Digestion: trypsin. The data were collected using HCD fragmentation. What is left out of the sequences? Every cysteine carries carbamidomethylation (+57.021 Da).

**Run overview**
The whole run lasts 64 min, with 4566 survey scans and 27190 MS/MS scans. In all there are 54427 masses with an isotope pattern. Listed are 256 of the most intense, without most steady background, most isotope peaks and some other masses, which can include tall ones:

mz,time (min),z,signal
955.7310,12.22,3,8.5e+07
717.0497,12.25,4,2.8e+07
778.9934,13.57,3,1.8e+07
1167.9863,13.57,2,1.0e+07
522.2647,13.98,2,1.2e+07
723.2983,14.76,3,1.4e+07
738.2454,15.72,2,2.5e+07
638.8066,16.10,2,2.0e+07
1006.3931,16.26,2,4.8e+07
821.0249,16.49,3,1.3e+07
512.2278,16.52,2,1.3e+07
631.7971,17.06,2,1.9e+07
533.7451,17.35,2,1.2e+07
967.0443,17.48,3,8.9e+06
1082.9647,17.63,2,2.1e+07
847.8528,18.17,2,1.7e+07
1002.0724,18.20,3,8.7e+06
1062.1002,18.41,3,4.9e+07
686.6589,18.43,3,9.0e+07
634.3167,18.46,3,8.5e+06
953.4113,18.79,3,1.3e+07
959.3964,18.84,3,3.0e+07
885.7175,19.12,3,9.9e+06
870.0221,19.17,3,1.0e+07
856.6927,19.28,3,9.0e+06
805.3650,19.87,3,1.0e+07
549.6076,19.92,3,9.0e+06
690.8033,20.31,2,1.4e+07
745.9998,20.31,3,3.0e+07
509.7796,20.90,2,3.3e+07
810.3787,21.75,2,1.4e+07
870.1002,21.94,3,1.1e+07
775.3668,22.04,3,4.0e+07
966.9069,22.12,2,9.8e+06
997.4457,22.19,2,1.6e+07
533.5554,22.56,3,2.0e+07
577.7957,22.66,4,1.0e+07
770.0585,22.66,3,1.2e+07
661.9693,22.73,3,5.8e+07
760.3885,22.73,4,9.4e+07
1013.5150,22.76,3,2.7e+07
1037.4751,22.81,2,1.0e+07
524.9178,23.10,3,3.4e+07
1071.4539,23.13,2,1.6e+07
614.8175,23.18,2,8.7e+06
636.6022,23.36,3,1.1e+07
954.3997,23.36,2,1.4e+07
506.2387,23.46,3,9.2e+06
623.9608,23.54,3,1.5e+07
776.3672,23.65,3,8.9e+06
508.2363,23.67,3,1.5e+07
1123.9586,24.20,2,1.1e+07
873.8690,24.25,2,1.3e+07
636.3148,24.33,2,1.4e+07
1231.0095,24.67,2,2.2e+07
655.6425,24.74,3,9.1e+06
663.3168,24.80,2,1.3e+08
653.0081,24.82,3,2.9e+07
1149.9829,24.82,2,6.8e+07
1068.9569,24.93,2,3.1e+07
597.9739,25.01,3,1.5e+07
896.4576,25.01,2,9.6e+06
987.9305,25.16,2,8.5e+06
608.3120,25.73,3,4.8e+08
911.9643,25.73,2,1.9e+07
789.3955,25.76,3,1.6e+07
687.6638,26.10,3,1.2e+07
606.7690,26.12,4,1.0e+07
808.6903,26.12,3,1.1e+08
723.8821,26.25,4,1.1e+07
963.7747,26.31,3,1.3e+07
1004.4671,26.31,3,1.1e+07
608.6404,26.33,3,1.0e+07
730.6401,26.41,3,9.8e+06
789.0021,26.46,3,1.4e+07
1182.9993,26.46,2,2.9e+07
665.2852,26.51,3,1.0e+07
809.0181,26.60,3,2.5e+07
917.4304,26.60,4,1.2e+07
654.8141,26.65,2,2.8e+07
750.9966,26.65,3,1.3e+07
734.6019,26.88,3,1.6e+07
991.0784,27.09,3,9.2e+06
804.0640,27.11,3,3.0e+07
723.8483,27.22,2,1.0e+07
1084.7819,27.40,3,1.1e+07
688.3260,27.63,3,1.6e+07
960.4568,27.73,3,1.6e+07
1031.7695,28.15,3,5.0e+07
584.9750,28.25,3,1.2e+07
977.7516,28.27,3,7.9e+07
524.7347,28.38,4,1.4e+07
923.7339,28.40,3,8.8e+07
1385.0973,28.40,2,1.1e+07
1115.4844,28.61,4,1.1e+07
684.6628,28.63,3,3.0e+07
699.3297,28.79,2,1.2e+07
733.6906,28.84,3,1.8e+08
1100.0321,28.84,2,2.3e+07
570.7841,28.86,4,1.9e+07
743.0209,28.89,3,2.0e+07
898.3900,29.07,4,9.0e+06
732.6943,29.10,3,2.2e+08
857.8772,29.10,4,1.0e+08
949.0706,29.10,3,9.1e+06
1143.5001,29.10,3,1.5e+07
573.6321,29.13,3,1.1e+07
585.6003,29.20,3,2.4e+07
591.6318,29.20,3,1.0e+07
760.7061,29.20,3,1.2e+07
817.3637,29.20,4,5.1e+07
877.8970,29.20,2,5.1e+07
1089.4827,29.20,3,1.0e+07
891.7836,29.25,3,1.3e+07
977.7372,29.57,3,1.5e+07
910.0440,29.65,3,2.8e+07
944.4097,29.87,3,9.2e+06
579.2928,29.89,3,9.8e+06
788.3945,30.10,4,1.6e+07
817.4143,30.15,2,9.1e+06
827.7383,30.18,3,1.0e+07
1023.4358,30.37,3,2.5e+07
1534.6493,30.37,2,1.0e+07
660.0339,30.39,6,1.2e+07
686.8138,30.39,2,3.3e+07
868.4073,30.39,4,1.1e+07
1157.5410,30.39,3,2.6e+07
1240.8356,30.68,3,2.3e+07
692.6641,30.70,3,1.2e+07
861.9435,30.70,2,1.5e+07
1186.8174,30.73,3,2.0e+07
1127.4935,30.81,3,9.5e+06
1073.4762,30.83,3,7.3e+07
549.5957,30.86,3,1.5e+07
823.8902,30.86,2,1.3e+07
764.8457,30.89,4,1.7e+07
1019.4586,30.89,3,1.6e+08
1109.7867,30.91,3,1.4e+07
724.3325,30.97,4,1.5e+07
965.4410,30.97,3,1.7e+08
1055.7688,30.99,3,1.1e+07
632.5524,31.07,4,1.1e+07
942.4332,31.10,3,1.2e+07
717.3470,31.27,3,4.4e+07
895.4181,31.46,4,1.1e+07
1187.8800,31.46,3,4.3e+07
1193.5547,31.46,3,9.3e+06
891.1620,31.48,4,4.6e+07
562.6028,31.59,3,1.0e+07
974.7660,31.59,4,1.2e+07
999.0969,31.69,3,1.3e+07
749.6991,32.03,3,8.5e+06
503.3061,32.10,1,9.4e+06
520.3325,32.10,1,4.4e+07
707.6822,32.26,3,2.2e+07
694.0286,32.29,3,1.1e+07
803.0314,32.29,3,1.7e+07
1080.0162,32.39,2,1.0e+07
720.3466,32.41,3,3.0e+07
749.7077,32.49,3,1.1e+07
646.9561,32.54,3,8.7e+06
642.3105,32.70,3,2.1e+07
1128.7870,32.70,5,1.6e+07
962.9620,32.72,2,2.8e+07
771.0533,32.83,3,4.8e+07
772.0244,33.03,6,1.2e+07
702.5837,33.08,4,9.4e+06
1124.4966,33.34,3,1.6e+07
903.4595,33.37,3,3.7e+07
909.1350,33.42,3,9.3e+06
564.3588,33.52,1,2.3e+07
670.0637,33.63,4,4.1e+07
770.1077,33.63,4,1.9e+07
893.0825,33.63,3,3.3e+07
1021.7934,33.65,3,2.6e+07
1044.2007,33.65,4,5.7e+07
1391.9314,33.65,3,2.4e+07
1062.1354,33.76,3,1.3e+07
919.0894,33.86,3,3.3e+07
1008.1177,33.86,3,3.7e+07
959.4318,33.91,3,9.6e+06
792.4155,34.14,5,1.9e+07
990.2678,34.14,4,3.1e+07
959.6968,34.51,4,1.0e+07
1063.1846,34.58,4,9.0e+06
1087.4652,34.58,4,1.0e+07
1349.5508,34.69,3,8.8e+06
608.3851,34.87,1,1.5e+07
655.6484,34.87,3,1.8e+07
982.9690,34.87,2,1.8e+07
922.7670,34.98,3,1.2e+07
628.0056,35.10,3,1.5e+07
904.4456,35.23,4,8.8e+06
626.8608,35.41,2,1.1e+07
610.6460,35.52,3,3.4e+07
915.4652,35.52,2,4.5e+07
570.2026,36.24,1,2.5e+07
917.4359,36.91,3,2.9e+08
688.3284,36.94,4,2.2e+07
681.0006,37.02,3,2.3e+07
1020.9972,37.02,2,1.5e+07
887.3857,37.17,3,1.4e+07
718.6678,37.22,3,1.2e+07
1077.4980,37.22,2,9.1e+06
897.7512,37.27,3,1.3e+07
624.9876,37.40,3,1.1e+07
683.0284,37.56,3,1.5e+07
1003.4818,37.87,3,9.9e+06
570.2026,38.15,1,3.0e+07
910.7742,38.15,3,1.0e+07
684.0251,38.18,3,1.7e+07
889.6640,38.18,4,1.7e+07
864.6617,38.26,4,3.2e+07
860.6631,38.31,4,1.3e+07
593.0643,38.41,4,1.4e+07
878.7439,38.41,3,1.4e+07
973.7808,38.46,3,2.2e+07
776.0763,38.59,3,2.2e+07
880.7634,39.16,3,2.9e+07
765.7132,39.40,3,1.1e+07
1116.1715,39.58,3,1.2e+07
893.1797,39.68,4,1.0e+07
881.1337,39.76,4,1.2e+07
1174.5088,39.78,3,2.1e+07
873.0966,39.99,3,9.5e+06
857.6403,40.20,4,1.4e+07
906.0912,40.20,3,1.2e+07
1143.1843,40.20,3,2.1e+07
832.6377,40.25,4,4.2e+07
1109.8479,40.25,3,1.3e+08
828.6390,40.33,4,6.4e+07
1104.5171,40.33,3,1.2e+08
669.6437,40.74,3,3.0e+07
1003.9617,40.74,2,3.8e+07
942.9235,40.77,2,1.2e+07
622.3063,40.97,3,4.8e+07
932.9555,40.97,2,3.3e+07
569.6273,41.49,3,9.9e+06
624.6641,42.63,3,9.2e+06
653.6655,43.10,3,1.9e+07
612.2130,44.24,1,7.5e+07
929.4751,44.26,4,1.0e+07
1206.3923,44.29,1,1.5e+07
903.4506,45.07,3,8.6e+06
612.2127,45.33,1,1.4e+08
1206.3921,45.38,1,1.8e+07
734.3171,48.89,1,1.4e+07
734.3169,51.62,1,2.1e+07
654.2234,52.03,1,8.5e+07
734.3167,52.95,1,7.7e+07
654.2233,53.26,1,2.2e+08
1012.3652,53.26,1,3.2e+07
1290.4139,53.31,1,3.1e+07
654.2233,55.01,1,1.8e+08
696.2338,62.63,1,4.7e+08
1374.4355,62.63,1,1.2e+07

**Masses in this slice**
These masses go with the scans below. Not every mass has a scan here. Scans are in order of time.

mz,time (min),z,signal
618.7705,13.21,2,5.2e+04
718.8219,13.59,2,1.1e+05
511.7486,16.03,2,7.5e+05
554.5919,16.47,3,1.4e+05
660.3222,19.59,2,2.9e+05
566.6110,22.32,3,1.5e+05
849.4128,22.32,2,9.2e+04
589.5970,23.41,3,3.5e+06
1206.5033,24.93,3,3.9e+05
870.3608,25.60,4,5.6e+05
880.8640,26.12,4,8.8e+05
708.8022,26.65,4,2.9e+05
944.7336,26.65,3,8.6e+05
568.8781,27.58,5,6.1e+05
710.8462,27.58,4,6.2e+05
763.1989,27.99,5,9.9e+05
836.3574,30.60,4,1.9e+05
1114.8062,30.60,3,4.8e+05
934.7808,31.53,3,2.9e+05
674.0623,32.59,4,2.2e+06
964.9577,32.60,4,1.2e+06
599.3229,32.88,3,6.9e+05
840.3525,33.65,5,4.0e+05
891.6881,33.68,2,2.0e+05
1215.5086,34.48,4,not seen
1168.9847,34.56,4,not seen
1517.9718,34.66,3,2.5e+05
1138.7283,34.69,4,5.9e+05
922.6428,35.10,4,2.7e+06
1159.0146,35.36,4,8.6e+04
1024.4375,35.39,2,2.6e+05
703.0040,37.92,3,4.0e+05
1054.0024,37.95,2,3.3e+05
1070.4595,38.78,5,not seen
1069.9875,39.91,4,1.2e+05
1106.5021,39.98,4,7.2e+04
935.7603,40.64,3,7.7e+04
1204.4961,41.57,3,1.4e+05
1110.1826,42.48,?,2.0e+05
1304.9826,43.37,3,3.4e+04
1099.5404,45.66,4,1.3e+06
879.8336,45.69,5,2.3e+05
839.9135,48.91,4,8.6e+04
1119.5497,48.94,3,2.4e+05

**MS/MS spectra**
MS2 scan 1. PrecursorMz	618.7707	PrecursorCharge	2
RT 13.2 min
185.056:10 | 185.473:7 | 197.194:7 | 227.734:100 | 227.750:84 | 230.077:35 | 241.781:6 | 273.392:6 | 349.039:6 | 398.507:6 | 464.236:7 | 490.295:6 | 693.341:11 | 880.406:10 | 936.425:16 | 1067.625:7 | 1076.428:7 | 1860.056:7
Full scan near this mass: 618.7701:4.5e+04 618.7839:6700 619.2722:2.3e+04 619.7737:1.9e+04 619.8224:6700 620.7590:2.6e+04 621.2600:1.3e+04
Candidate sequences:
1. DNAGGETQTTDK, probability 0.90
Peak annotations:
464.236 → y4
693.341 → y6
936.425 → y9
230.077 → b2

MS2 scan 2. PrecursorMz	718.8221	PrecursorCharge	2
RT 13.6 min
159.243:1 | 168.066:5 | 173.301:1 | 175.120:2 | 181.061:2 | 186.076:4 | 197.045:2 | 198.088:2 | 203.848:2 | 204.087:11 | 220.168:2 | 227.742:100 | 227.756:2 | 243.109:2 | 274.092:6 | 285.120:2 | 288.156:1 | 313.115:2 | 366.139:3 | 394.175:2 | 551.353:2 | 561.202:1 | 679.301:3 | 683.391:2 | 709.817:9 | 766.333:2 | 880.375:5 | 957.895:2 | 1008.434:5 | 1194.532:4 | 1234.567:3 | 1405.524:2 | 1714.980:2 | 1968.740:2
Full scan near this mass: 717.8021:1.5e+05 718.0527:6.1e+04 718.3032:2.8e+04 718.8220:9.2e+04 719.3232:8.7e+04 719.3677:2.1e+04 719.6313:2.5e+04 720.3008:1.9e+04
Candidate sequences:
1. QNSVQNSGGSESSR, probability 0.90
Peak annotations:
175.120 → y1
679.301 → y7
766.333 → y8
880.375 → y9
1008.434 → y10
1194.532 → y12
243.109 → b2
313.115 → b3-NH3
709.817 → prec-H2O++

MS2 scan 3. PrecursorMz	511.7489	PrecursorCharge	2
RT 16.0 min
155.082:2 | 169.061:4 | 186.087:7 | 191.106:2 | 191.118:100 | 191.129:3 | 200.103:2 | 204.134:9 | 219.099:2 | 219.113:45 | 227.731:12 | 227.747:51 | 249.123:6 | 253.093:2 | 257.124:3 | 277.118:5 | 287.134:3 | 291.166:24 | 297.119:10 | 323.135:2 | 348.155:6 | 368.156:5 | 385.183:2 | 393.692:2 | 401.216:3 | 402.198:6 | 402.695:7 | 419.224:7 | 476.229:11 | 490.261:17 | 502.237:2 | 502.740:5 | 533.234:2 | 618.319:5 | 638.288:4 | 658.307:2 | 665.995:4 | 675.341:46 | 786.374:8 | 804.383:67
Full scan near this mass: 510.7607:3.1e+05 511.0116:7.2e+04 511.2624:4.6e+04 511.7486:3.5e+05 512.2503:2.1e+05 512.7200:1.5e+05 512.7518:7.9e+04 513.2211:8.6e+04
Candidate sequences:
1. AFEGQAQSGK, probability 0.99
Peak annotations:
204.134 → y2
291.166 → y3
419.224 → y4
490.261 → y5
618.319 → y6
675.341 → y7
804.383 → y8
402.695 → y8++
476.229 → y9++
219.113 → b2
348.155 → b3
533.234 → b5
401.216 → y4-H2O
402.198 → y4-NH3
786.374 → y8-H2O
393.692 → y8-H2O++
191.118 → a2
502.740 → prec-H2O++
186.087 → int. GQ
200.103 → int. QA
249.123 → int. FE-CO
257.124 → int. GQA
277.118 → int. FE
287.134 → int. AQS
385.183 → int. GQAQ

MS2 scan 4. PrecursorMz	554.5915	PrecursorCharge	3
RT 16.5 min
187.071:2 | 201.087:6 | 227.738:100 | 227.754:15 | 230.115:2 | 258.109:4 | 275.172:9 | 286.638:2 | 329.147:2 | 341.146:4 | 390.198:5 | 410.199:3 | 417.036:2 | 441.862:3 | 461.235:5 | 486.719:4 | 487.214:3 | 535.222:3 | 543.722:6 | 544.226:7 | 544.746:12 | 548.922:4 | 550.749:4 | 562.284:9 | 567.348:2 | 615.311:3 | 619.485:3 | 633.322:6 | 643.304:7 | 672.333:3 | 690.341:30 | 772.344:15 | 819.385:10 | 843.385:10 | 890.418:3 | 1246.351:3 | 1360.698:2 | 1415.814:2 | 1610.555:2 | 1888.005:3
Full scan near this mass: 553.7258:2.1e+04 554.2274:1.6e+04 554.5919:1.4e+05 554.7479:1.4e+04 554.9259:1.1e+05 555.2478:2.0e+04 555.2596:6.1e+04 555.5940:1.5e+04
Candidate sequences:
1. KEAGEGAEAEGATADGAK, probability 0.99
Peak annotations:
275.172 → y3
390.198 → y4
461.235 → y5
562.284 → y6
633.322 → y7
690.341 → y8
819.385 → y9
410.199 → y9++
890.418 → y10
286.638 → b6++
643.304 → b7
772.344 → b8
843.385 → b9
486.719 → b10++
550.749 → b12++
615.311 → y7-H2O
672.333 → y8-H2O
548.922 → prec-NH3+++
187.071 → int. GE
201.087 → int. EA
230.115 → int. GAT
258.109 → int. EAG
329.147 → int. GAEA

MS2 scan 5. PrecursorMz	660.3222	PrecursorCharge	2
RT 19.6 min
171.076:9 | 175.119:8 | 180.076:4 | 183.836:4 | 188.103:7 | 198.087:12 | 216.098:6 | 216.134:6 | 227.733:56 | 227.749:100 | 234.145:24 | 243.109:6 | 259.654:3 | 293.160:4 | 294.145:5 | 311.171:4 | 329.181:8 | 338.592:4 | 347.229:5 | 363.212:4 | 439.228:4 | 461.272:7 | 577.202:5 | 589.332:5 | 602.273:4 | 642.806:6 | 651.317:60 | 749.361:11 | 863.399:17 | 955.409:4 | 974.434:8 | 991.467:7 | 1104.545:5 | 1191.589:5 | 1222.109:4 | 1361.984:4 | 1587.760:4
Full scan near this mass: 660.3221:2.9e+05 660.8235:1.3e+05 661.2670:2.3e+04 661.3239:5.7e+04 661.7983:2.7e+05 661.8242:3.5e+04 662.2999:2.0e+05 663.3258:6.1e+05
Candidate sequences:
1. QSLQNCQNLSK, probability 0.99
Peak annotations:
234.145 → y2
347.229 → y3
461.272 → y4
589.332 → y5
749.361 → y6
863.399 → y7
991.467 → y8
1104.545 → y9
1191.589 → y10
216.098 → b2
329.181 → b3
216.134 → y2-H2O
974.434 → y8-NH3
198.087 → b2-H2O
311.171 → b3-H2O
439.228 → b4-H2O
955.409 → b8-H2O
188.103 → a2
651.317 → prec-H2O++
243.109 → int. QN

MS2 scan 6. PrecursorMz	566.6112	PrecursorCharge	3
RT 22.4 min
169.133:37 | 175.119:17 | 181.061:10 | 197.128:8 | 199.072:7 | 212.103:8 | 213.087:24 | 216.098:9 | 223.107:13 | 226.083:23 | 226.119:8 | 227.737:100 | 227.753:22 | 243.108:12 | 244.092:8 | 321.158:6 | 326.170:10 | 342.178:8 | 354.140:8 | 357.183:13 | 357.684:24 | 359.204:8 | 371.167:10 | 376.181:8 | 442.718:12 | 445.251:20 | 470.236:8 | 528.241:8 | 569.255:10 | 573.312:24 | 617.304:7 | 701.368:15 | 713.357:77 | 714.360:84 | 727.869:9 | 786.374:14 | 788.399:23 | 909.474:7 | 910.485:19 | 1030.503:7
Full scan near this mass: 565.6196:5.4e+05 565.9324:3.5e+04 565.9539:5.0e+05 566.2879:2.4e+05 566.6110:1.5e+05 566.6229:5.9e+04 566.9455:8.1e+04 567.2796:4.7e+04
Candidate sequences:
1. ENPDIVNQSQQAQAR, probability 0.99
Peak annotations:
175.119 → y1
445.251 → y4
573.312 → y5
701.368 → y6
788.399 → y7
1030.503 → y9
727.869 → y13++
244.092 → b2
569.255 → b5
226.083 → b2-H2O
216.098 → a2
326.170 → int. PDI
342.178 → int. VNQ
Likely also present: QNQVSTQPVPQEPSR (3+), giving b2 243.108, y3 359.204, b3 371.167, b4 470.236, y6 713.357, b7 786.374, y8 909.474

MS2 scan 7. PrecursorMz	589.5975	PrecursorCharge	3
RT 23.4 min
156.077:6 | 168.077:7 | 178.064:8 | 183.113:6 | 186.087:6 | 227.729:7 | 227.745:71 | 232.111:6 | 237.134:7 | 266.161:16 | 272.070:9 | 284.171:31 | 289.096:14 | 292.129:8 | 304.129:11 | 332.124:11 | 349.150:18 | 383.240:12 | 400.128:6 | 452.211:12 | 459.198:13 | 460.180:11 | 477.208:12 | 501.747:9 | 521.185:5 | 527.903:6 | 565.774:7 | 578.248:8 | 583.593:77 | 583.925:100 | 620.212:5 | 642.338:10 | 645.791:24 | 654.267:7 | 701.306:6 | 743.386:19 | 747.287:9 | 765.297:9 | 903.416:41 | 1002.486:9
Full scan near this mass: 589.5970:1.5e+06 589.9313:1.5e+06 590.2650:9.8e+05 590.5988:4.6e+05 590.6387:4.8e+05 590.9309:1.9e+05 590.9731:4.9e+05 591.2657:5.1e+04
Candidate sequences:
1. QGYQCQVCTCVVHK, probability 0.99
Peak annotations:
284.171 → y2
383.240 → y3
642.338 → y5
743.386 → y6
903.416 → y7
452.211 → y7++
1002.486 → y8
501.747 → y8++
565.774 → y9++
645.791 → y10++
527.903 → y12+++
186.087 → b2
349.150 → b3
477.208 → b4
765.297 → b6
266.161 → y2-H2O
701.306 → y11-NH3++
168.077 → b2-H2O
332.124 → b3-NH3
459.198 → b4-H2O
460.180 → b4-NH3
620.212 → b5-NH3
747.287 → b6-H2O
583.593 → prec-H2O+++
583.925 → prec-NH3+++
237.134 → int. VH
289.096 → int. QC
292.129 → int. YQ
521.185 → int. VCTC

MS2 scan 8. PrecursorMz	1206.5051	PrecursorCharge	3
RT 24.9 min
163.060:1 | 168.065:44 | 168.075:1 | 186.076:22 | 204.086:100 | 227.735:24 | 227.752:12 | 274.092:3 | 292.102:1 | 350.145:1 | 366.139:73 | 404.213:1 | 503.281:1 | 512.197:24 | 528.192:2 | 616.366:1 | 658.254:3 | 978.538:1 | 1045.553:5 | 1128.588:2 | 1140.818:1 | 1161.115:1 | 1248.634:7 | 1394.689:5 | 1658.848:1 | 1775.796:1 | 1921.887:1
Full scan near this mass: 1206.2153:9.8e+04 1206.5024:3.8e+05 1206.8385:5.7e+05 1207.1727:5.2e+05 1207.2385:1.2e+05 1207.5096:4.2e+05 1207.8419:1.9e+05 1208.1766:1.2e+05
Candidate sequences:
1. NVTDLVEGAK, glycosylated (about 2571 Da of glycan, composition uncertain), taking the precursor as the M+1 isotope peak, probability 0.90
Peak annotations:
404.213 → y4
503.281 → y5
616.366 → y6
168.065 → HexNAc-2H2O
186.076 → HexNAc-H2O
204.086 → HexNAc
274.092 → NeuAc-H2O
292.102 → NeuAc
366.139 → HexHexNAc
512.197 → HexHexNAcFuc
528.192 → Hex2HexNAc
1045.553 → Y0
1248.634 → Y1
1394.689 → Y1+Fuc
1775.796 → Y4

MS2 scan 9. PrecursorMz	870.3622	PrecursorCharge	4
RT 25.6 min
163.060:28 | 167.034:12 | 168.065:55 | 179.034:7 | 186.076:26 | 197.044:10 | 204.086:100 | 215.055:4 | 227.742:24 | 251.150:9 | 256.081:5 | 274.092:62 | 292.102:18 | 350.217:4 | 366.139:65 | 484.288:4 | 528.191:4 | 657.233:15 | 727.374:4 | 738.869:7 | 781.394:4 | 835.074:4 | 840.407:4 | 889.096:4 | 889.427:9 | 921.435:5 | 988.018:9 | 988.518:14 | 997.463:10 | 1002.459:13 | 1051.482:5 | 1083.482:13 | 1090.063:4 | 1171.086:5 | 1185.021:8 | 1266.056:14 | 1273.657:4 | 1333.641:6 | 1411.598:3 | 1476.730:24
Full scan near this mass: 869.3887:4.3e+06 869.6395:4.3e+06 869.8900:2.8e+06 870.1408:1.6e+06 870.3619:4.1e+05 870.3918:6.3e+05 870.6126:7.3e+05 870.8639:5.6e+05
Candidate sequences: unknown

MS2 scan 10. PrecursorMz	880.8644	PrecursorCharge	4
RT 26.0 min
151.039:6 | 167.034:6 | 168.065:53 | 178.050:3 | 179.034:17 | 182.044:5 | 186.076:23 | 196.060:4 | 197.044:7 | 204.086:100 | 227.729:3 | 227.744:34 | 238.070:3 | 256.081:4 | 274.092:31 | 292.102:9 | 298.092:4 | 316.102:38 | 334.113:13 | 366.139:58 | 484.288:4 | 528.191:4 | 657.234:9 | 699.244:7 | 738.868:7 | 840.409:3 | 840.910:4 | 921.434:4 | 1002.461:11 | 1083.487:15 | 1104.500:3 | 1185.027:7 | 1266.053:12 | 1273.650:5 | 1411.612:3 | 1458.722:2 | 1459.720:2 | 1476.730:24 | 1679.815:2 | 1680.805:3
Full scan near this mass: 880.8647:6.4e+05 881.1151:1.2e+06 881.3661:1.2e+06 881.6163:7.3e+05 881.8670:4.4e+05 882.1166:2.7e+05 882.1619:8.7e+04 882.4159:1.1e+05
Candidate sequences: none found

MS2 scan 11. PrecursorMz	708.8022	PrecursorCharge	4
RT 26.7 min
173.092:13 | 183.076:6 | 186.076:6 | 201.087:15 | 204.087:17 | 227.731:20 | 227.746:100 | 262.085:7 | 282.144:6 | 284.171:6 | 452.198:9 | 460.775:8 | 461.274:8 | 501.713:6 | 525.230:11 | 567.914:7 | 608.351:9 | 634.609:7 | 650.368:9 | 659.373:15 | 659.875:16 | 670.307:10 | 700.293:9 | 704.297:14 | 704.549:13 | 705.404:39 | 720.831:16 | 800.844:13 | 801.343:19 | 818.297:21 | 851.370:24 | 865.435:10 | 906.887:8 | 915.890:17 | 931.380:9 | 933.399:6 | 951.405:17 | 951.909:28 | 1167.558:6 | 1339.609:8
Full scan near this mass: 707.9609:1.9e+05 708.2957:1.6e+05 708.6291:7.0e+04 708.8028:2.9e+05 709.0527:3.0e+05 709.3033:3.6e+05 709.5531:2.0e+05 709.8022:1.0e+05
Candidate sequences:
1. EAVNECDIAETCTGDSSQCPPNLHK, probability 0.99
Peak annotations:
284.171 → y2
608.351 → y5
705.404 → y6
865.435 → y7
1167.558 → y10
1339.609 → y12
670.307 → y12++
720.831 → y13++
800.844 → y14++
851.370 → y15++
567.914 → y15+++
915.890 → y16++
951.405 → y17++
634.609 → y17+++
201.087 → b2
818.297 → b7
931.380 → b8
906.887 → y16-H2O++
183.076 → b2-H2O
282.144 → b3-H2O
525.230 → b5-H2O
173.092 → a2
704.297 → prec-H2O++++
704.549 → prec-NH3++++
262.085 → int. TC
801.343 → y14++ 13C
951.909 → y17++ 13C

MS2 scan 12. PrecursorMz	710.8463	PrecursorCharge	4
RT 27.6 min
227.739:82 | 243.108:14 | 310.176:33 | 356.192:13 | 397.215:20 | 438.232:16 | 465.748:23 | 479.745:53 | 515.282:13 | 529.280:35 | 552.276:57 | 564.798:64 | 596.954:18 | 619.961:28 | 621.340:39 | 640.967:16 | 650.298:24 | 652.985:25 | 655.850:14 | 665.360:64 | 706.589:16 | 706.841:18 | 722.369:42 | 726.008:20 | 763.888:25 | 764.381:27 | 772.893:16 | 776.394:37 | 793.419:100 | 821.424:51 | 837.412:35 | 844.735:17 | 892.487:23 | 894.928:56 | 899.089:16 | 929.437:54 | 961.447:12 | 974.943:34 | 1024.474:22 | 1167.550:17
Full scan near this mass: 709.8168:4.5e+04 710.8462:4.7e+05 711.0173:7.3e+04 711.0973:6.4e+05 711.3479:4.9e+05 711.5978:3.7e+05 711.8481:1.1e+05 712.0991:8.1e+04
Candidate sequences:
1. RPTIESHHVAISDTEDCVQLNQYK, probability 0.99
Peak annotations:
310.176 → y2
438.232 → y3
552.276 → y4
665.360 → y5
793.419 → y6
397.215 → y6++
892.487 → y7
1167.550 → y9
821.424 → b7
479.745 → b8++
529.280 → b9++
564.798 → b10++
621.340 → b11++
722.369 → b13++
772.893 → b14++
837.412 → b15++
894.928 → b16++
596.954 → b16+++
974.943 → b17++
650.298 → b17+++
1024.474 → b18++
726.008 → b19+++
776.394 → y6-NH3
655.850 → b12-H2O++
763.888 → b14-H2O++
764.381 → b14-NH3++
706.589 → prec-NH3++++
243.108 → int. NQ
356.192 → int. QLN
706.841 → prec-NH3++++ 13C

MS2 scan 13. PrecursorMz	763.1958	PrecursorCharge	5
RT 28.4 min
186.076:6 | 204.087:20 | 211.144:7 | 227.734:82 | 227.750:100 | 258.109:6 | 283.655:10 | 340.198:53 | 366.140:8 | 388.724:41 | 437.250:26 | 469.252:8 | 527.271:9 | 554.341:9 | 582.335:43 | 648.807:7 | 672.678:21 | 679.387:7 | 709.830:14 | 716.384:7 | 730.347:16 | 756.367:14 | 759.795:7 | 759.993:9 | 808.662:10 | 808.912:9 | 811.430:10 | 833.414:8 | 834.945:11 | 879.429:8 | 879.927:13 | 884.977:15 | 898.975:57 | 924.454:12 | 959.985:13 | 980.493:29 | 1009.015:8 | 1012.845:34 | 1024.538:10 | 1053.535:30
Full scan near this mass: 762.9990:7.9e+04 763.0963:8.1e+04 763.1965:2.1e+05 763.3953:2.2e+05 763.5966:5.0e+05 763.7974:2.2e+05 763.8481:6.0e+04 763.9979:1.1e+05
Candidate sequences:
1. TNRPLPPPPSQRPTEQPPGVGQVQEAPSIGVNN[Deamidated]SHK, probability 0.45
2. TNRPLPPPPSQRPTEQPPGVGQVQEAPSIGVN[Deamidated]NSHK, probability 0.40
Peak annotations (best match):
756.367 → y7
1053.535 → y10
527.271 → y10++
833.414 → y16++
959.985 → y19++
672.678 → y20+++
980.493 → y28+++
1012.845 → y29+++
469.252 → b4
582.335 → b5
679.387 → b6
340.198 → b6++
388.724 → b7++
437.250 → b8++
834.945 → b15++
898.975 → b16++
1024.538 → b19++
716.384 → b20+++
554.341 → a5
759.795 → prec-NH3^5
211.144 → int. PL
258.109 → int. EQ
759.993 → prec-NH3^5 13C

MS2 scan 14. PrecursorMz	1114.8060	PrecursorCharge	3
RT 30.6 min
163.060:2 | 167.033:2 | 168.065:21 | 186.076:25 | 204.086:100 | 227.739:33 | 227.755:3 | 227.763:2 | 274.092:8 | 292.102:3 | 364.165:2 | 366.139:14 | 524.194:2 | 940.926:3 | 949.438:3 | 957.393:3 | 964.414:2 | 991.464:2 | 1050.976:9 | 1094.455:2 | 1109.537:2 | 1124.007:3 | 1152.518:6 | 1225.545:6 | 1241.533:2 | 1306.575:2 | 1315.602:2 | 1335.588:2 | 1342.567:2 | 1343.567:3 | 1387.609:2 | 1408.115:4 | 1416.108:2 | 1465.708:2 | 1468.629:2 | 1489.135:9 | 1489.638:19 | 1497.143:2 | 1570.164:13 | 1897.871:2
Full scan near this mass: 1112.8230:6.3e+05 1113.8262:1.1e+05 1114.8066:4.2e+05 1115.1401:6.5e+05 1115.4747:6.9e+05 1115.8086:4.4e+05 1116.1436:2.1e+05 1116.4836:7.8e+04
Candidate sequences:
1. GNGTLITFHSAFQCCGK with an N-glycan of about 1445 Da, composition not settled, probability 0.90
Peak annotations:
364.165 → y3
524.194 → y4
957.393 → y8
1094.455 → y9
1241.533 → y10
1342.567 → y11
168.065 → HexNAc-2H2O
186.076 → HexNAc-H2O
204.086 → HexNAc
366.139 → HexHexNAc
949.438 → Y0++
1050.976 → Y1++
1124.007 → Y1+Fuc++
1152.518 → Y2++
1225.545 → Y2+Fuc++
1897.871 → Y0
1343.567 → y11 13C

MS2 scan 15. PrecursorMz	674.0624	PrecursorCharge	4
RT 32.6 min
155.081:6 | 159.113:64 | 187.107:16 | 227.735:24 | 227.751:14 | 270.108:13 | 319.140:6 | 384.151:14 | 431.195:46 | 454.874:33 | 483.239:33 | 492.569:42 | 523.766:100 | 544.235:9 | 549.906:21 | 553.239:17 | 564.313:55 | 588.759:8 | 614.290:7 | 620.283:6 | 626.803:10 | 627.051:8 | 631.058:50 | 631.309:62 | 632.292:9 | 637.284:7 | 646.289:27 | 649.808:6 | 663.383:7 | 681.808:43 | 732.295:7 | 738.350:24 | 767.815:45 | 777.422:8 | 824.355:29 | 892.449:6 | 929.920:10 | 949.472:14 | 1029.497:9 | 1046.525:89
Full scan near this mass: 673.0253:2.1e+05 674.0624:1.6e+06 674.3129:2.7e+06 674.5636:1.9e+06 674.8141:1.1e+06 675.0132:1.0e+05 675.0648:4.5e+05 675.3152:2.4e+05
Candidate sequences: no reliable match

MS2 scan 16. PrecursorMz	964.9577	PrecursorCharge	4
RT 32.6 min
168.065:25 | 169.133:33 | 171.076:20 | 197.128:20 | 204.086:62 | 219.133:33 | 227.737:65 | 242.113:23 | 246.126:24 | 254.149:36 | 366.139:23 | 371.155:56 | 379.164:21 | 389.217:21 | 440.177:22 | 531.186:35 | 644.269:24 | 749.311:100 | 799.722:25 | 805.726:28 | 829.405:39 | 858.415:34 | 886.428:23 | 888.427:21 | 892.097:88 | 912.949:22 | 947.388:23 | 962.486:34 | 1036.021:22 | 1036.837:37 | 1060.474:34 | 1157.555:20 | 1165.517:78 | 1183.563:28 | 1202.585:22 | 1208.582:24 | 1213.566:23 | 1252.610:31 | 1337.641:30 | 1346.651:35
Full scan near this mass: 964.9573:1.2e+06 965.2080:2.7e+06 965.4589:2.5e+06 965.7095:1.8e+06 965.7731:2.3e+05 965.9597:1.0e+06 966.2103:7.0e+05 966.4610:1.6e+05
Candidate sequences:
1. IASQHHDVTNVSTPTHVVFSSSTASTPVGYPSGECIS, probability 0.90
Peak annotations:
219.133 → y2
379.164 → y3
749.311 → y7
1165.517 → y11
888.427 → b8
1202.585 → b11
912.949 → b17++
962.486 → b18++
1036.021 → b19++
1252.610 → b24++
1346.651 → b26++
1036.837 → b30+++
1213.566 → b35+++
254.149 → b3-H2O
1157.555 → b22-H2O++
1208.582 → b23-NH3++
1337.641 → b26-H2O++
169.133 → int. PV-CO
197.128 → int. PV
242.113 → int. PSG
371.155 → int. PSGE
531.186 → int. PSGEC
644.269 → int. PSGECI

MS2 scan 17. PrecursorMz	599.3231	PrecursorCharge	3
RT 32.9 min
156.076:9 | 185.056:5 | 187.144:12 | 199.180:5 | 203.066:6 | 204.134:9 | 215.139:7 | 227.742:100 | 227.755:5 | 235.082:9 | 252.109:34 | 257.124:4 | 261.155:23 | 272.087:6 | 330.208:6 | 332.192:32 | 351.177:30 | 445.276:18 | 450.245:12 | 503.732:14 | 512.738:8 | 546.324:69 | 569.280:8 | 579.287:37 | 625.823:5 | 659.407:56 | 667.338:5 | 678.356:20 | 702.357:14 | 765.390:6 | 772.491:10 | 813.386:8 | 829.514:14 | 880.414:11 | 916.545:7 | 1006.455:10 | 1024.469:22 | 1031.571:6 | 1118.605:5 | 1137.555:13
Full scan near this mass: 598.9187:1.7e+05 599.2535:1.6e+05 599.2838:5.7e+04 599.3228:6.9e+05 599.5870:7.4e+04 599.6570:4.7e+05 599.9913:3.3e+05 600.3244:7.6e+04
Candidate sequences:
1. NHVVEVSDSGLITIAGGK, probability 0.99
Peak annotations:
204.134 → y2
261.155 → y3
332.192 → y4
445.276 → y5
546.324 → y6
659.407 → y7
330.208 → y7++
772.491 → y8
829.514 → y9
916.545 → y10
1031.571 → y11
1118.605 → y12
252.109 → b2
351.177 → b3
450.245 → b4
579.287 → b5
678.356 → b6
765.390 → b7
880.414 → b8
1024.469 → b10
512.738 → b10++
1137.555 → b11
569.280 → b11++
625.823 → b12++
235.082 → b2-NH3
1006.455 → b10-H2O
503.732 → b10-H2O++
667.338 → b13-H2O++
185.056 → int. SD-H2O
187.144 → int. IT-CO
203.066 → int. SD
215.139 → int. IT

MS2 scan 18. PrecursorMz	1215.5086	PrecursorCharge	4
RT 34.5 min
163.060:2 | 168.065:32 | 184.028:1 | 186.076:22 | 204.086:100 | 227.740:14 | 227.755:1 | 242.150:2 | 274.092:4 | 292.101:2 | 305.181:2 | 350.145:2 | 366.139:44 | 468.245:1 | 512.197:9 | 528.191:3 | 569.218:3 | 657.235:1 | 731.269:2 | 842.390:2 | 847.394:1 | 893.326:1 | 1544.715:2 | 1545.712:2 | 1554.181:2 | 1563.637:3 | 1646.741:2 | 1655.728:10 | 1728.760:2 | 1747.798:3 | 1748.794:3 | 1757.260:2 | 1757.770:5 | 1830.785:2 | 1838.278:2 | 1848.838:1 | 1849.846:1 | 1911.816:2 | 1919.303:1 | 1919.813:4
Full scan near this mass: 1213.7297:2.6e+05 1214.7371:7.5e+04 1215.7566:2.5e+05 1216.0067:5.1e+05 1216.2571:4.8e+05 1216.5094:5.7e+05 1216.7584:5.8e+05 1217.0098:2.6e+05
Candidate sequences: unidentified

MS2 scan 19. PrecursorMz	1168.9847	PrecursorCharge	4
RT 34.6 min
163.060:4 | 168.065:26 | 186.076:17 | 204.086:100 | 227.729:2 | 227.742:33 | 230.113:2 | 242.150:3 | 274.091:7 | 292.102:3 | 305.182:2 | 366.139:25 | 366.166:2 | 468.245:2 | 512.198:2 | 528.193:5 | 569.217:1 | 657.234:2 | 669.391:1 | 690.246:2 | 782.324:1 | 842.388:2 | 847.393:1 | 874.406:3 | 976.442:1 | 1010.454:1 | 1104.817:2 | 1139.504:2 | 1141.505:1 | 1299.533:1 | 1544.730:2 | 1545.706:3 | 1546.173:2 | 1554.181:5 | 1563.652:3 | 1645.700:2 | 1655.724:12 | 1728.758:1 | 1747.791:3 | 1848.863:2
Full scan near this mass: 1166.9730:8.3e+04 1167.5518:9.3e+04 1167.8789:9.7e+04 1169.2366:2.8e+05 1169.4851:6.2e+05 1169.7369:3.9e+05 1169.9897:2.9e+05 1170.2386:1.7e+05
Candidate sequences:
1. LQAQDSGFYECYTPSTDTQYLGNYSAK, glycosylated (about 1566 Da of glycan, composition uncertain), probability 0.90
Peak annotations:
305.182 → y3
468.245 → y4
1544.730 → y14
242.150 → b2
847.393 → b8
1010.454 → b9
1139.504 → b10
1299.533 → b11
1563.652 → b13
168.065 → HexNAc-2H2O
186.076 → HexNAc-H2O
204.086 → HexNAc
366.139 → HexHexNAc
512.198 → HexHexNAcFuc
528.193 → Hex2HexNAc
1554.181 → Y0++
1655.724 → Y1++
1728.758 → Y1+Fuc++
230.113 → int. TQ

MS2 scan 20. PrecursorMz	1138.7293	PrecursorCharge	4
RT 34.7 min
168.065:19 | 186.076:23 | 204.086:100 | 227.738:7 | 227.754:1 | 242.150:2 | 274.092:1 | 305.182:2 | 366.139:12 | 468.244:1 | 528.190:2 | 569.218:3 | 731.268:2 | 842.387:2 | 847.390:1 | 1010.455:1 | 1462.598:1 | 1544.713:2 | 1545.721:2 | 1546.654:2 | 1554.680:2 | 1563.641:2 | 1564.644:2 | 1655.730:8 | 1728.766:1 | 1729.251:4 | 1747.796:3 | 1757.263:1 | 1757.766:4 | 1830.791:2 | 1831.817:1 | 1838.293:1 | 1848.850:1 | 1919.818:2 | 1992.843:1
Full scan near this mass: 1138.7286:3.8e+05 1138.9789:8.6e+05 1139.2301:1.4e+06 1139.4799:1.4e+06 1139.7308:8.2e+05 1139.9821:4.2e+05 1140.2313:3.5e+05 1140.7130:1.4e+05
Candidate sequences:
1. LQAQDSGFYECYTPSTDTQYLGN[Glycan:HexNAc4Hex3Fuc1]YSAK, probability 0.90
Peak annotations:
305.182 → y3
468.244 → y4
1544.713 → y14
242.150 → b2
847.390 → b8
1010.455 → b9
1462.598 → b12
1563.641 → b13
168.065 → HexNAc-2H2O
186.076 → HexNAc-H2O
204.086 → HexNAc
366.139 → HexHexNAc
528.190 → Hex2HexNAc
1655.730 → Y1++
1757.263 → Y2++
1838.293 → Y3++
1545.721 → y14 13C
1564.644 → b13 13C
1757.766 → Y2++ 13C

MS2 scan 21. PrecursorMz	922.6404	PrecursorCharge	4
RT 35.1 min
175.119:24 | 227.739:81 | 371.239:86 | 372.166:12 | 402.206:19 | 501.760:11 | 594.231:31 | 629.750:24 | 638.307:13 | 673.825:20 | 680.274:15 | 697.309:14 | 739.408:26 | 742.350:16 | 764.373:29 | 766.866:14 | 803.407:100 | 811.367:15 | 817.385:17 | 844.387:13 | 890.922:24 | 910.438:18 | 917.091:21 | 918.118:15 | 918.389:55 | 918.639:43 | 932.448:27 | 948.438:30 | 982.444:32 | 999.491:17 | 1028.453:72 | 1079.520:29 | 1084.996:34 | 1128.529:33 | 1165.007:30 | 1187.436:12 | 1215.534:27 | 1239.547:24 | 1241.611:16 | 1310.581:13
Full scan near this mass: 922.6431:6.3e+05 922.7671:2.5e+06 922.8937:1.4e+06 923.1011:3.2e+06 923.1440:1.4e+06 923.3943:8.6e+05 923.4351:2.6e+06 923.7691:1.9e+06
Candidate sequences:
1. VCSGHGVCSNEATCICDFTWAGTDCSIRDPVR, probability 0.90
Peak annotations:
175.119 → y1
371.239 → y3
501.760 → y8++
638.307 → y11++
673.825 → y12++
766.866 → y13++
817.385 → y14++
890.922 → y15++
948.438 → y16++
1028.453 → y17++
1084.996 → y18++
1165.007 → y19++
1215.534 → y20++
697.309 → b7
594.231 → b11++
629.750 → b12++
680.274 → b13++
918.389 → prec-NH3++++
918.639 → prec-NH3++++ 13C
Likely also present: AYHEQLSVAEITNACFEPANQM[Oxidation]VK (3+), giving b3 372.166, b6 742.350, y7 803.407, y8 932.448, b9 999.491, y9 1079.520, b10 1128.529, y10 1239.547, b11 1241.611, y11 1310.581

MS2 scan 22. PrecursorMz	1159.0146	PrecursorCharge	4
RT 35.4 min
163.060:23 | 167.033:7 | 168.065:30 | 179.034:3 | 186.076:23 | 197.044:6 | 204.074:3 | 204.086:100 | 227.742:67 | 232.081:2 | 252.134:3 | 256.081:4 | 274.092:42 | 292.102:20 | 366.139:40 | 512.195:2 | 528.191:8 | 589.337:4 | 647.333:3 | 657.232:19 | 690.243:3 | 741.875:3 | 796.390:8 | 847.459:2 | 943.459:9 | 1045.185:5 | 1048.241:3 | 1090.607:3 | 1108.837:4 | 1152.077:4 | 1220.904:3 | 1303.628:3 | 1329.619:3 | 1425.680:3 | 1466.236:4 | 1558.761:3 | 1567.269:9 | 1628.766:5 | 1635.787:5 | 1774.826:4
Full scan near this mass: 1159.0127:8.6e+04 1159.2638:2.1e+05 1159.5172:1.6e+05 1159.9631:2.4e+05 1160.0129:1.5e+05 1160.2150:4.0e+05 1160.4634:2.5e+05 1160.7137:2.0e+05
Candidate sequences: unidentified

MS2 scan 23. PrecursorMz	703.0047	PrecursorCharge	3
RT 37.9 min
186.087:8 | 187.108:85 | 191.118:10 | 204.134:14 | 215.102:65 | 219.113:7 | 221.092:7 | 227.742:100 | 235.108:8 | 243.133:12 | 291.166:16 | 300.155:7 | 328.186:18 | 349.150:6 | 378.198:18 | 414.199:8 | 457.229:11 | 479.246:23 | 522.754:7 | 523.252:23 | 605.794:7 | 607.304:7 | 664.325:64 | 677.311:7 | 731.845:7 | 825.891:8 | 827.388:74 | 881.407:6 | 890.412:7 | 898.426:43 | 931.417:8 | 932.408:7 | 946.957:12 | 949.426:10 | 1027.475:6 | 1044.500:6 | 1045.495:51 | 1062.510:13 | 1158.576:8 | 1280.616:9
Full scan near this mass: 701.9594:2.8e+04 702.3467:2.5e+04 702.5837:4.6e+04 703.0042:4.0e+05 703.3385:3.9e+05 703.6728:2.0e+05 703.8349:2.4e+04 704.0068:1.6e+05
Candidate sequences:
1. DVLEGYNGTIFAYGQTSSGK, probability 0.99
Peak annotations:
204.134 → y2
291.166 → y3
378.198 → y4
479.246 → y5
607.304 → y6
664.325 → y7
827.388 → y8
414.199 → y8++
898.426 → y9
1045.495 → y10
523.252 → y10++
1158.576 → y11
825.891 → y16++
890.412 → y17++
946.957 → y18++
215.102 → b2
328.186 → b3
457.229 → b4
677.311 → b6
949.426 → b9
1062.510 → b10
1280.616 → b12
881.407 → y9-NH3
1027.475 → y10-H2O
931.417 → b9-H2O
1044.500 → b10-H2O
187.108 → a2
186.087 → int. GQ
191.118 → int. FA-CO
219.113 → int. FA
221.092 → int. GY
235.108 → int. AY
243.133 → int. LE
300.155 → int. LEG
349.150 → int. YGQ

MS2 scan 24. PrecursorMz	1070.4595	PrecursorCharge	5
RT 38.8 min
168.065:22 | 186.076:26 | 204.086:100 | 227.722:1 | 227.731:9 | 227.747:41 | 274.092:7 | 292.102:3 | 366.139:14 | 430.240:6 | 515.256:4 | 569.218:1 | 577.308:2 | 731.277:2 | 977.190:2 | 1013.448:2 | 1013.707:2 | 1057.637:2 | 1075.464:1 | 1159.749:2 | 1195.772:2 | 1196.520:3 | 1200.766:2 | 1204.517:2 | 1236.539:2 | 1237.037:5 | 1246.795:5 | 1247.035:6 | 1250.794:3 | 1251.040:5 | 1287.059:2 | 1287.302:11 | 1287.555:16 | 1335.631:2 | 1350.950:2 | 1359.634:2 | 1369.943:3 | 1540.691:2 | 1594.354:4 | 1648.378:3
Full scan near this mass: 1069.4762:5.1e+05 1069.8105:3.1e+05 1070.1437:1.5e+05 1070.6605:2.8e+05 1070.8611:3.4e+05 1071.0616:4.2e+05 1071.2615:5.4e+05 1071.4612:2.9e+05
Candidate sequences: unassigned

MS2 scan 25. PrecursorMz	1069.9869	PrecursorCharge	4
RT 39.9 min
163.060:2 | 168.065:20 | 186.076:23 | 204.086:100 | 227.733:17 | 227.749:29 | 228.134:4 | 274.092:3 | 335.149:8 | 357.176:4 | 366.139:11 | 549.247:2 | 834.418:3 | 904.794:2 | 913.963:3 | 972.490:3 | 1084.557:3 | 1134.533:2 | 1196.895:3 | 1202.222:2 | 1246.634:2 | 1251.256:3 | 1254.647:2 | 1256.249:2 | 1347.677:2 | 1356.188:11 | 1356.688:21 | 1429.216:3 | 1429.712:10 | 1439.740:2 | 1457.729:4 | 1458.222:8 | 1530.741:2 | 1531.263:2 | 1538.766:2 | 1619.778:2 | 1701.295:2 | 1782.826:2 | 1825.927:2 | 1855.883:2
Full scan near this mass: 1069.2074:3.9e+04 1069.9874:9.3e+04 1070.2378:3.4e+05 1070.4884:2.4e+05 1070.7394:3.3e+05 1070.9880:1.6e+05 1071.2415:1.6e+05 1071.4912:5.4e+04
Candidate sequences:
1. VQEVLN[Glycan:HexNAc4Hex5Fuc1]GTEVNLQHLTALVDCR, probability 0.90
Peak annotations:
335.149 → y2
549.247 → y4
834.418 → y7
1084.557 → y9
1439.740 → y12
1825.927 → y16
228.134 → b2
357.176 → b3
168.065 → HexNAc-2H2O
186.076 → HexNAc-H2O
204.086 → HexNAc
366.139 → HexHexNAc
1254.647 → Y0++
1356.188 → Y1++
1429.216 → Y1+Fuc++
1457.729 → Y2++
1530.741 → Y2+Fuc++
1538.766 → Y3++
1619.778 → Y4++
1356.688 → Y1++ 13C
1429.712 → Y1+Fuc++ 13C
1458.222 → Y2++ 13C

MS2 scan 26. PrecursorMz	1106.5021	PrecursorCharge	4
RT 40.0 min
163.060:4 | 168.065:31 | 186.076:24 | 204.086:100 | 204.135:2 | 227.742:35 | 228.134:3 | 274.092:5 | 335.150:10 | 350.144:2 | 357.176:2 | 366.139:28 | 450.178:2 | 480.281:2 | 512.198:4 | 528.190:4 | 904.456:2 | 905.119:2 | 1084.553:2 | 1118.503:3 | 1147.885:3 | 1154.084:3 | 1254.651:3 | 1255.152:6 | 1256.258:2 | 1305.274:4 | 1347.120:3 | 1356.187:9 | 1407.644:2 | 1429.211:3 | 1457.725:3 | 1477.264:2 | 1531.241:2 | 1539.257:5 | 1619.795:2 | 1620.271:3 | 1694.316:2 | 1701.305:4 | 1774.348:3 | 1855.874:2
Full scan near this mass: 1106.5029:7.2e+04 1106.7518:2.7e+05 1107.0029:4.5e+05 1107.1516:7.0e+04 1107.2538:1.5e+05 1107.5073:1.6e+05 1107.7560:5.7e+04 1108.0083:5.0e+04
Candidate sequences:
1. VQEVLNGTEVNLQHLTALVDCR with an N-glycan of about 1915 Da, composition not settled, probability 0.90
Peak annotations:
335.150 → y2
450.178 → y3
1084.553 → y9
228.134 → b2
357.176 → b3
904.456 → y16-H2O++
168.065 → HexNAc-2H2O
186.076 → HexNAc-H2O
204.086 → HexNAc
366.139 → HexHexNAc
512.198 → HexHexNAcFuc
528.190 → Hex2HexNAc
1254.651 → Y0++
1356.187 → Y1++
1429.211 → Y1+Fuc++
1457.725 → Y2++
1619.795 → Y4++
1255.152 → Y0++ 13C

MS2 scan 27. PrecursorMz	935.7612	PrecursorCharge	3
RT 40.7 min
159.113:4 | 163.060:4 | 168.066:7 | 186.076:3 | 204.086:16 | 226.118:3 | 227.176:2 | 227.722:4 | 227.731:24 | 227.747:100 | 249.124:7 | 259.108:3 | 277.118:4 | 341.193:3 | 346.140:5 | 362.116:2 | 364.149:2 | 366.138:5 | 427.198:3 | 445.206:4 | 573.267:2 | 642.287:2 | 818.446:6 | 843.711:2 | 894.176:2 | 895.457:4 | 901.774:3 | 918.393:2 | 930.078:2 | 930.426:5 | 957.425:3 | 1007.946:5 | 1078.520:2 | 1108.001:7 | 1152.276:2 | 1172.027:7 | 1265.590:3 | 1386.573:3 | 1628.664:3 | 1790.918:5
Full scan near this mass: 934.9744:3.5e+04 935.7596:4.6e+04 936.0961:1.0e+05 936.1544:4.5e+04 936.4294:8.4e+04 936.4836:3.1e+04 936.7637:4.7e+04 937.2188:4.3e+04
Candidate sequences:
1. EFSVQSLTSVVNEECFYETQSHGK, probability 0.90
Peak annotations:
341.193 → y3
1628.664 → y13
957.425 → y16++
1007.946 → y17++
1108.001 → y19++
1172.027 → y20++
277.118 → b2
364.149 → b3
259.108 → b2-H2O
346.140 → b3-H2O
445.206 → b4-H2O
573.267 → b5-H2O
249.124 → a2
930.078 → prec-NH3+++

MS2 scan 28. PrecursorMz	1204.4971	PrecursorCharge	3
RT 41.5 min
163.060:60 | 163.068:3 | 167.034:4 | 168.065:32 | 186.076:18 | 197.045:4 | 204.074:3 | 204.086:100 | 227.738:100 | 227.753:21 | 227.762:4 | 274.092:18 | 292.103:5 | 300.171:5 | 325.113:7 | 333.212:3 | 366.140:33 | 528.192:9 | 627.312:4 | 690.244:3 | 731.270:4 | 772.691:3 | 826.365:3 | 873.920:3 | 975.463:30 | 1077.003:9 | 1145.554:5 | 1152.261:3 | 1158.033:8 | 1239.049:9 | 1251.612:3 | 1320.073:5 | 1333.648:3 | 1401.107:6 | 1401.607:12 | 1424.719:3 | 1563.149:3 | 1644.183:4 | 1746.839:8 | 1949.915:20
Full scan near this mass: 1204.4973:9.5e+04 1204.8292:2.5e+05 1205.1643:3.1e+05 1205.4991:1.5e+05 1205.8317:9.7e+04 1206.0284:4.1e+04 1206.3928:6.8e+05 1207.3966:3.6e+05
Candidate sequences:
1. LWNSTFLEEYMSVK carrying about 1865 Da of N-glycan of unsettled composition, probability 0.90
Peak annotations:
333.212 → y3
627.312 → y5
1145.554 → y9
1333.648 → y11
300.171 → b2
168.065 → HexNAc-2H2O
186.076 → HexNAc-H2O
204.086 → HexNAc
366.140 → HexHexNAc
528.192 → Hex2HexNAc
826.365 → Y4+++
873.920 → Y0++
975.463 → Y1++
1077.003 → Y2++
1158.033 → Y3++
1239.049 → Y4++
1320.073 → Y5++
1746.839 → Y0
1949.915 → Y1

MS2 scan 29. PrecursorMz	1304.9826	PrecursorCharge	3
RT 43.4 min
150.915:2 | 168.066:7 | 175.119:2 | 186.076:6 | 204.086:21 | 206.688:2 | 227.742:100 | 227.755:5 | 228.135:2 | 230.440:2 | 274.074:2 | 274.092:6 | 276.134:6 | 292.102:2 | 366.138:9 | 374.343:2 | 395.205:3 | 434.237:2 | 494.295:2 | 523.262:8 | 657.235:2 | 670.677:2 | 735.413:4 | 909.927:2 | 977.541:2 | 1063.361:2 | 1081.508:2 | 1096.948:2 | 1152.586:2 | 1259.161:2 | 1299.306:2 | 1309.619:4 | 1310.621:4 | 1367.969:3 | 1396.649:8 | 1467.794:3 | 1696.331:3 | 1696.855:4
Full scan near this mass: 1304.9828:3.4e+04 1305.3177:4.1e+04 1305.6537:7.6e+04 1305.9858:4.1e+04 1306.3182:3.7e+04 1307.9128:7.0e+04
Candidate sequences:
1. FQLSEGPSKPSPLVVQFTSEGSTLSGCDIELVGAGYR, probability 0.90
Peak annotations:
175.119 → y1
395.205 → y3
523.262 → y5
735.413 → y7
977.541 → y9
1309.619 → y12
1396.649 → y13
276.134 → b2
1467.794 → b14
1299.306 → prec-NH3+++
1310.621 → y12 13C

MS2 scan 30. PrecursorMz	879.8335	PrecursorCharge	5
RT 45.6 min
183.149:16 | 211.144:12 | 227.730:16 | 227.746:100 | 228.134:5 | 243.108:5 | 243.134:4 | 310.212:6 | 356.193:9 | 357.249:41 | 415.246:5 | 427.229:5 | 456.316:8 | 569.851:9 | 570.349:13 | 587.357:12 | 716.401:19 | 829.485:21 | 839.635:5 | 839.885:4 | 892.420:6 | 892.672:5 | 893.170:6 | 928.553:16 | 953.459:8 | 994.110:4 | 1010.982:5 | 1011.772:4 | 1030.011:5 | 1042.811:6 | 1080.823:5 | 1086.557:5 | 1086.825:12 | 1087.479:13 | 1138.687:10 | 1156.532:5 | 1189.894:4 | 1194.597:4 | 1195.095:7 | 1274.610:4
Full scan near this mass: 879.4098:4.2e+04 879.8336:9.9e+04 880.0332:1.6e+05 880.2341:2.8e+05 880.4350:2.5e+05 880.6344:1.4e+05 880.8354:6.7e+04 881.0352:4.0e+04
Candidate sequences:
1. LNQATVTSNRPGLFYGQCSEICGSNHSFMPIVLEMVPLK, probability 0.90
Peak annotations:
357.249 → y3
456.316 → y4
587.357 → y5
716.401 → y6
829.485 → y7
415.246 → y7++
928.553 → y8
1138.687 → y10
569.851 → y10++
1030.011 → y18++
1086.557 → y19++
1194.597 → y21++
1274.610 → y22++
228.134 → b2
356.193 → b3
427.229 → b4
1042.811 → b28+++
1156.532 → b31+++
183.149 → int. PI-CO
211.144 → int. PI
243.108 → int. NQ
243.134 → int. EI
310.212 → int. PIV
570.349 → y10++ 13C
1195.095 → y21++ 13C

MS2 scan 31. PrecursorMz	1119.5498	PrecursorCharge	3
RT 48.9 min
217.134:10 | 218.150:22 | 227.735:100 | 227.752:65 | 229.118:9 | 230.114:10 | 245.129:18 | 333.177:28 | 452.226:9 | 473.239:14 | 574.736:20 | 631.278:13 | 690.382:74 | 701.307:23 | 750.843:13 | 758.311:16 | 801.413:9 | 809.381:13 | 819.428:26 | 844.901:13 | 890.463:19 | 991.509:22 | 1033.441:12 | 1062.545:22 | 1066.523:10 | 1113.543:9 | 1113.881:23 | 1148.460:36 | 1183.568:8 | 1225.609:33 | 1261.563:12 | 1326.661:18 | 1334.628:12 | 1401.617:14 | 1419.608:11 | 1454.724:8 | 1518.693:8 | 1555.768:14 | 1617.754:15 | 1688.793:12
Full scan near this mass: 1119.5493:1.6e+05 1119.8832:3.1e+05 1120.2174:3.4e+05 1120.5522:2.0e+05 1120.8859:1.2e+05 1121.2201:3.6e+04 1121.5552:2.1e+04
Candidate sequences:
1. VENHYDFQDIASVVALTQTYATAEPFIDAK, probability 0.99
Peak annotations:
218.150 → y2
333.177 → y3
690.382 → y6
819.428 → y7
890.463 → y8
991.509 → y9
1062.545 → y10
1225.609 → y11
1326.661 → y12
1454.724 → y13
1555.768 → y14
229.118 → b2
758.311 → b6
1033.441 → b8
1148.460 → b9
574.736 → b9++
631.278 → b10++
1419.608 → b12
1518.693 → b13
1617.754 → b14
809.381 → b14++
1688.793 → b15
844.901 → b15++
1066.523 → b19++
1183.568 → b21++
801.413 → y7-H2O
1401.617 → b12-H2O
701.307 → b12-H2O++
750.843 → b13-H2O++
1113.543 → prec-H2O+++
1113.881 → prec-NH3+++
217.134 → int. PF-CO
230.114 → int. TQ
245.129 → int. PF
473.239 → int. PFID

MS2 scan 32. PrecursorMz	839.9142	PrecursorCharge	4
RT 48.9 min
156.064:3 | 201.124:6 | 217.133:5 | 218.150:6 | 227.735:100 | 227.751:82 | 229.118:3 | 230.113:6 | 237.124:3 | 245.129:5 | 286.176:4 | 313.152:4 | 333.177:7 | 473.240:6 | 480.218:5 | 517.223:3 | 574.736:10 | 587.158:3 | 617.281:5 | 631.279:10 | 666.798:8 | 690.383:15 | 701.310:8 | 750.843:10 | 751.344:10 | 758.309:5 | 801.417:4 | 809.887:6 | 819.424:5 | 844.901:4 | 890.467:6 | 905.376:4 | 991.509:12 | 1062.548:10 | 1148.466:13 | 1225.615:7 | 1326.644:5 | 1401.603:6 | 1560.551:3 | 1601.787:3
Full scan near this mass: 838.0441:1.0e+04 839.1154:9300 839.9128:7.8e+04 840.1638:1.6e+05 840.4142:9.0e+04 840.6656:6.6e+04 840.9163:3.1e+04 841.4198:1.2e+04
Same neutral mass as scan 31, at another charge and at about the same time. Recurring here: that scan's y2, y3, y6, y7, y8, y9, y10 and y11.
Candidate sequences:
1. VENHYDFQDIASVVALTQTYATAEPFIDAK, probability 0.99
Peak annotations:
218.150 → y2
333.177 → y3
690.383 → y6
819.424 → y7
890.467 → y8
991.509 → y9
1062.548 → y10
1225.615 → y11
229.118 → b2
480.218 → b4
758.309 → b6
905.376 → b7
517.223 → b8++
1148.466 → b9
574.736 → b9++
631.279 → b10++
666.798 → b11++
844.901 → b15++
801.417 → y7-H2O
1401.603 → b12-H2O
701.310 → b12-H2O++
750.843 → b13-H2O++
201.124 → a2
217.133 → int. PF-CO
230.113 → int. TQ
245.129 → int. PF
286.176 → int. SVV
473.240 → int. PFID
751.344 → b13-H2O++ 13C

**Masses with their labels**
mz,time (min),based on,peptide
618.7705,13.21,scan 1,DNAGGETQTTDK
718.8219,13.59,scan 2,QNSVQNSGGSESSR
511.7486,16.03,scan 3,AFEGQAQSGK
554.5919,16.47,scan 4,KEAGEGAEAEGATADGAK
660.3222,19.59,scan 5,QSLQNCQNLSK
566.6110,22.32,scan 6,ENPDIVNQSQQAQAR
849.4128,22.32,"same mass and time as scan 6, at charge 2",ENPDIVNQSQQAQAR
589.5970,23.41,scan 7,QGYQCQVCTCVVHK
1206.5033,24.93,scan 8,"NVTDLVEGAK, glycosylated (about 2571 Da of glycan, composition uncertain), taking the precursor as the M+1 isotope peak"
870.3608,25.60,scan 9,unlabelled
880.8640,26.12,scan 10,unlabelled
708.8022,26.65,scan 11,EAVNECDIAETCTGDSSQCPPNLHK
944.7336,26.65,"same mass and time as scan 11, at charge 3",EAVNECDIAETCTGDSSQCPPNLHK
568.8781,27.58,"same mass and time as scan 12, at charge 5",RPTIESHHVAISDTEDCVQLNQYK
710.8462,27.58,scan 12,RPTIESHHVAISDTEDCVQLNQYK
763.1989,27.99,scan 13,TNRPLPPPPSQRPTEQPPGVGQVQEAPSIGVNN[Deamidated]SHK (site uncertain)
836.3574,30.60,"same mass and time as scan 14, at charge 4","GNGTLITFHSAFQCCGK with an N-glycan of about 1445 Da, composition not settled"
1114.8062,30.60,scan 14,"GNGTLITFHSAFQCCGK with an N-glycan of about 1445 Da, composition not settled"
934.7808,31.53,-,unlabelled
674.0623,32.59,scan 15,unlabelled
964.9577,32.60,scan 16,IASQHHDVTNVSTPTHVVFSSSTASTPVGYPSGECIS
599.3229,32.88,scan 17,NHVVEVSDSGLITIAGGK
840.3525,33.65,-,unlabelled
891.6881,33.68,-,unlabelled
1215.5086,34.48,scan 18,unlabelled
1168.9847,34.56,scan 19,LQAQDSGFYECYTPSTDTQYLGNYSAK carrying about 1566 Da of N-glycan of unsettled composition
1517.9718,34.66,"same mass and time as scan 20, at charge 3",LQAQDSGFYECYTPSTDTQYLGN[Glycan:HexNAc4Hex3Fuc1]YSAK
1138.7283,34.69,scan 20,LQAQDSGFYECYTPSTDTQYLGN[Glycan:HexNAc4Hex3Fuc1]YSAK
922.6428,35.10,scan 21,VCSGHGVCSNEATCICDFTWAGTDCSIRDPVR
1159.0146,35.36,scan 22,unlabelled
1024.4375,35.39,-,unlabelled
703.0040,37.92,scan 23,DVLEGYNGTIFAYGQTSSGK
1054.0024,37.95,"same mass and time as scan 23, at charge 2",DVLEGYNGTIFAYGQTSSGK
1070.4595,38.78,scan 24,unlabelled
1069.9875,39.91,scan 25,VQEVLN[Glycan:HexNAc4Hex5Fuc1]GTEVNLQHLTALVDCR
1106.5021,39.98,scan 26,"VQEVLNGTEVNLQHLTALVDCR with an N-glycan of about 1915 Da, composition not settled"
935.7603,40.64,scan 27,EFSVQSLTSVVNEECFYETQSHGK
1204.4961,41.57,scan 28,"LWNSTFLEEYMSVK with an N-glycan of about 1865 Da, composition not settled"
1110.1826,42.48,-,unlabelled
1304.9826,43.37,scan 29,FQLSEGPSKPSPLVVQFTSEGSTLSGCDIELVGAGYR
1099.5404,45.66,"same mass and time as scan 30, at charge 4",LNQATVTSNRPGLFYGQCSEICGSNHSFMPIVLEMVPLK
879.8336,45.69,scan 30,LNQATVTSNRPGLFYGQCSEICGSNHSFMPIVLEMVPLK
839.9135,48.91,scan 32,VENHYDFQDIASVVALTQTYATAEPFIDAK
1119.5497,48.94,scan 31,VENHYDFQDIASVVALTQTYATAEPFIDAK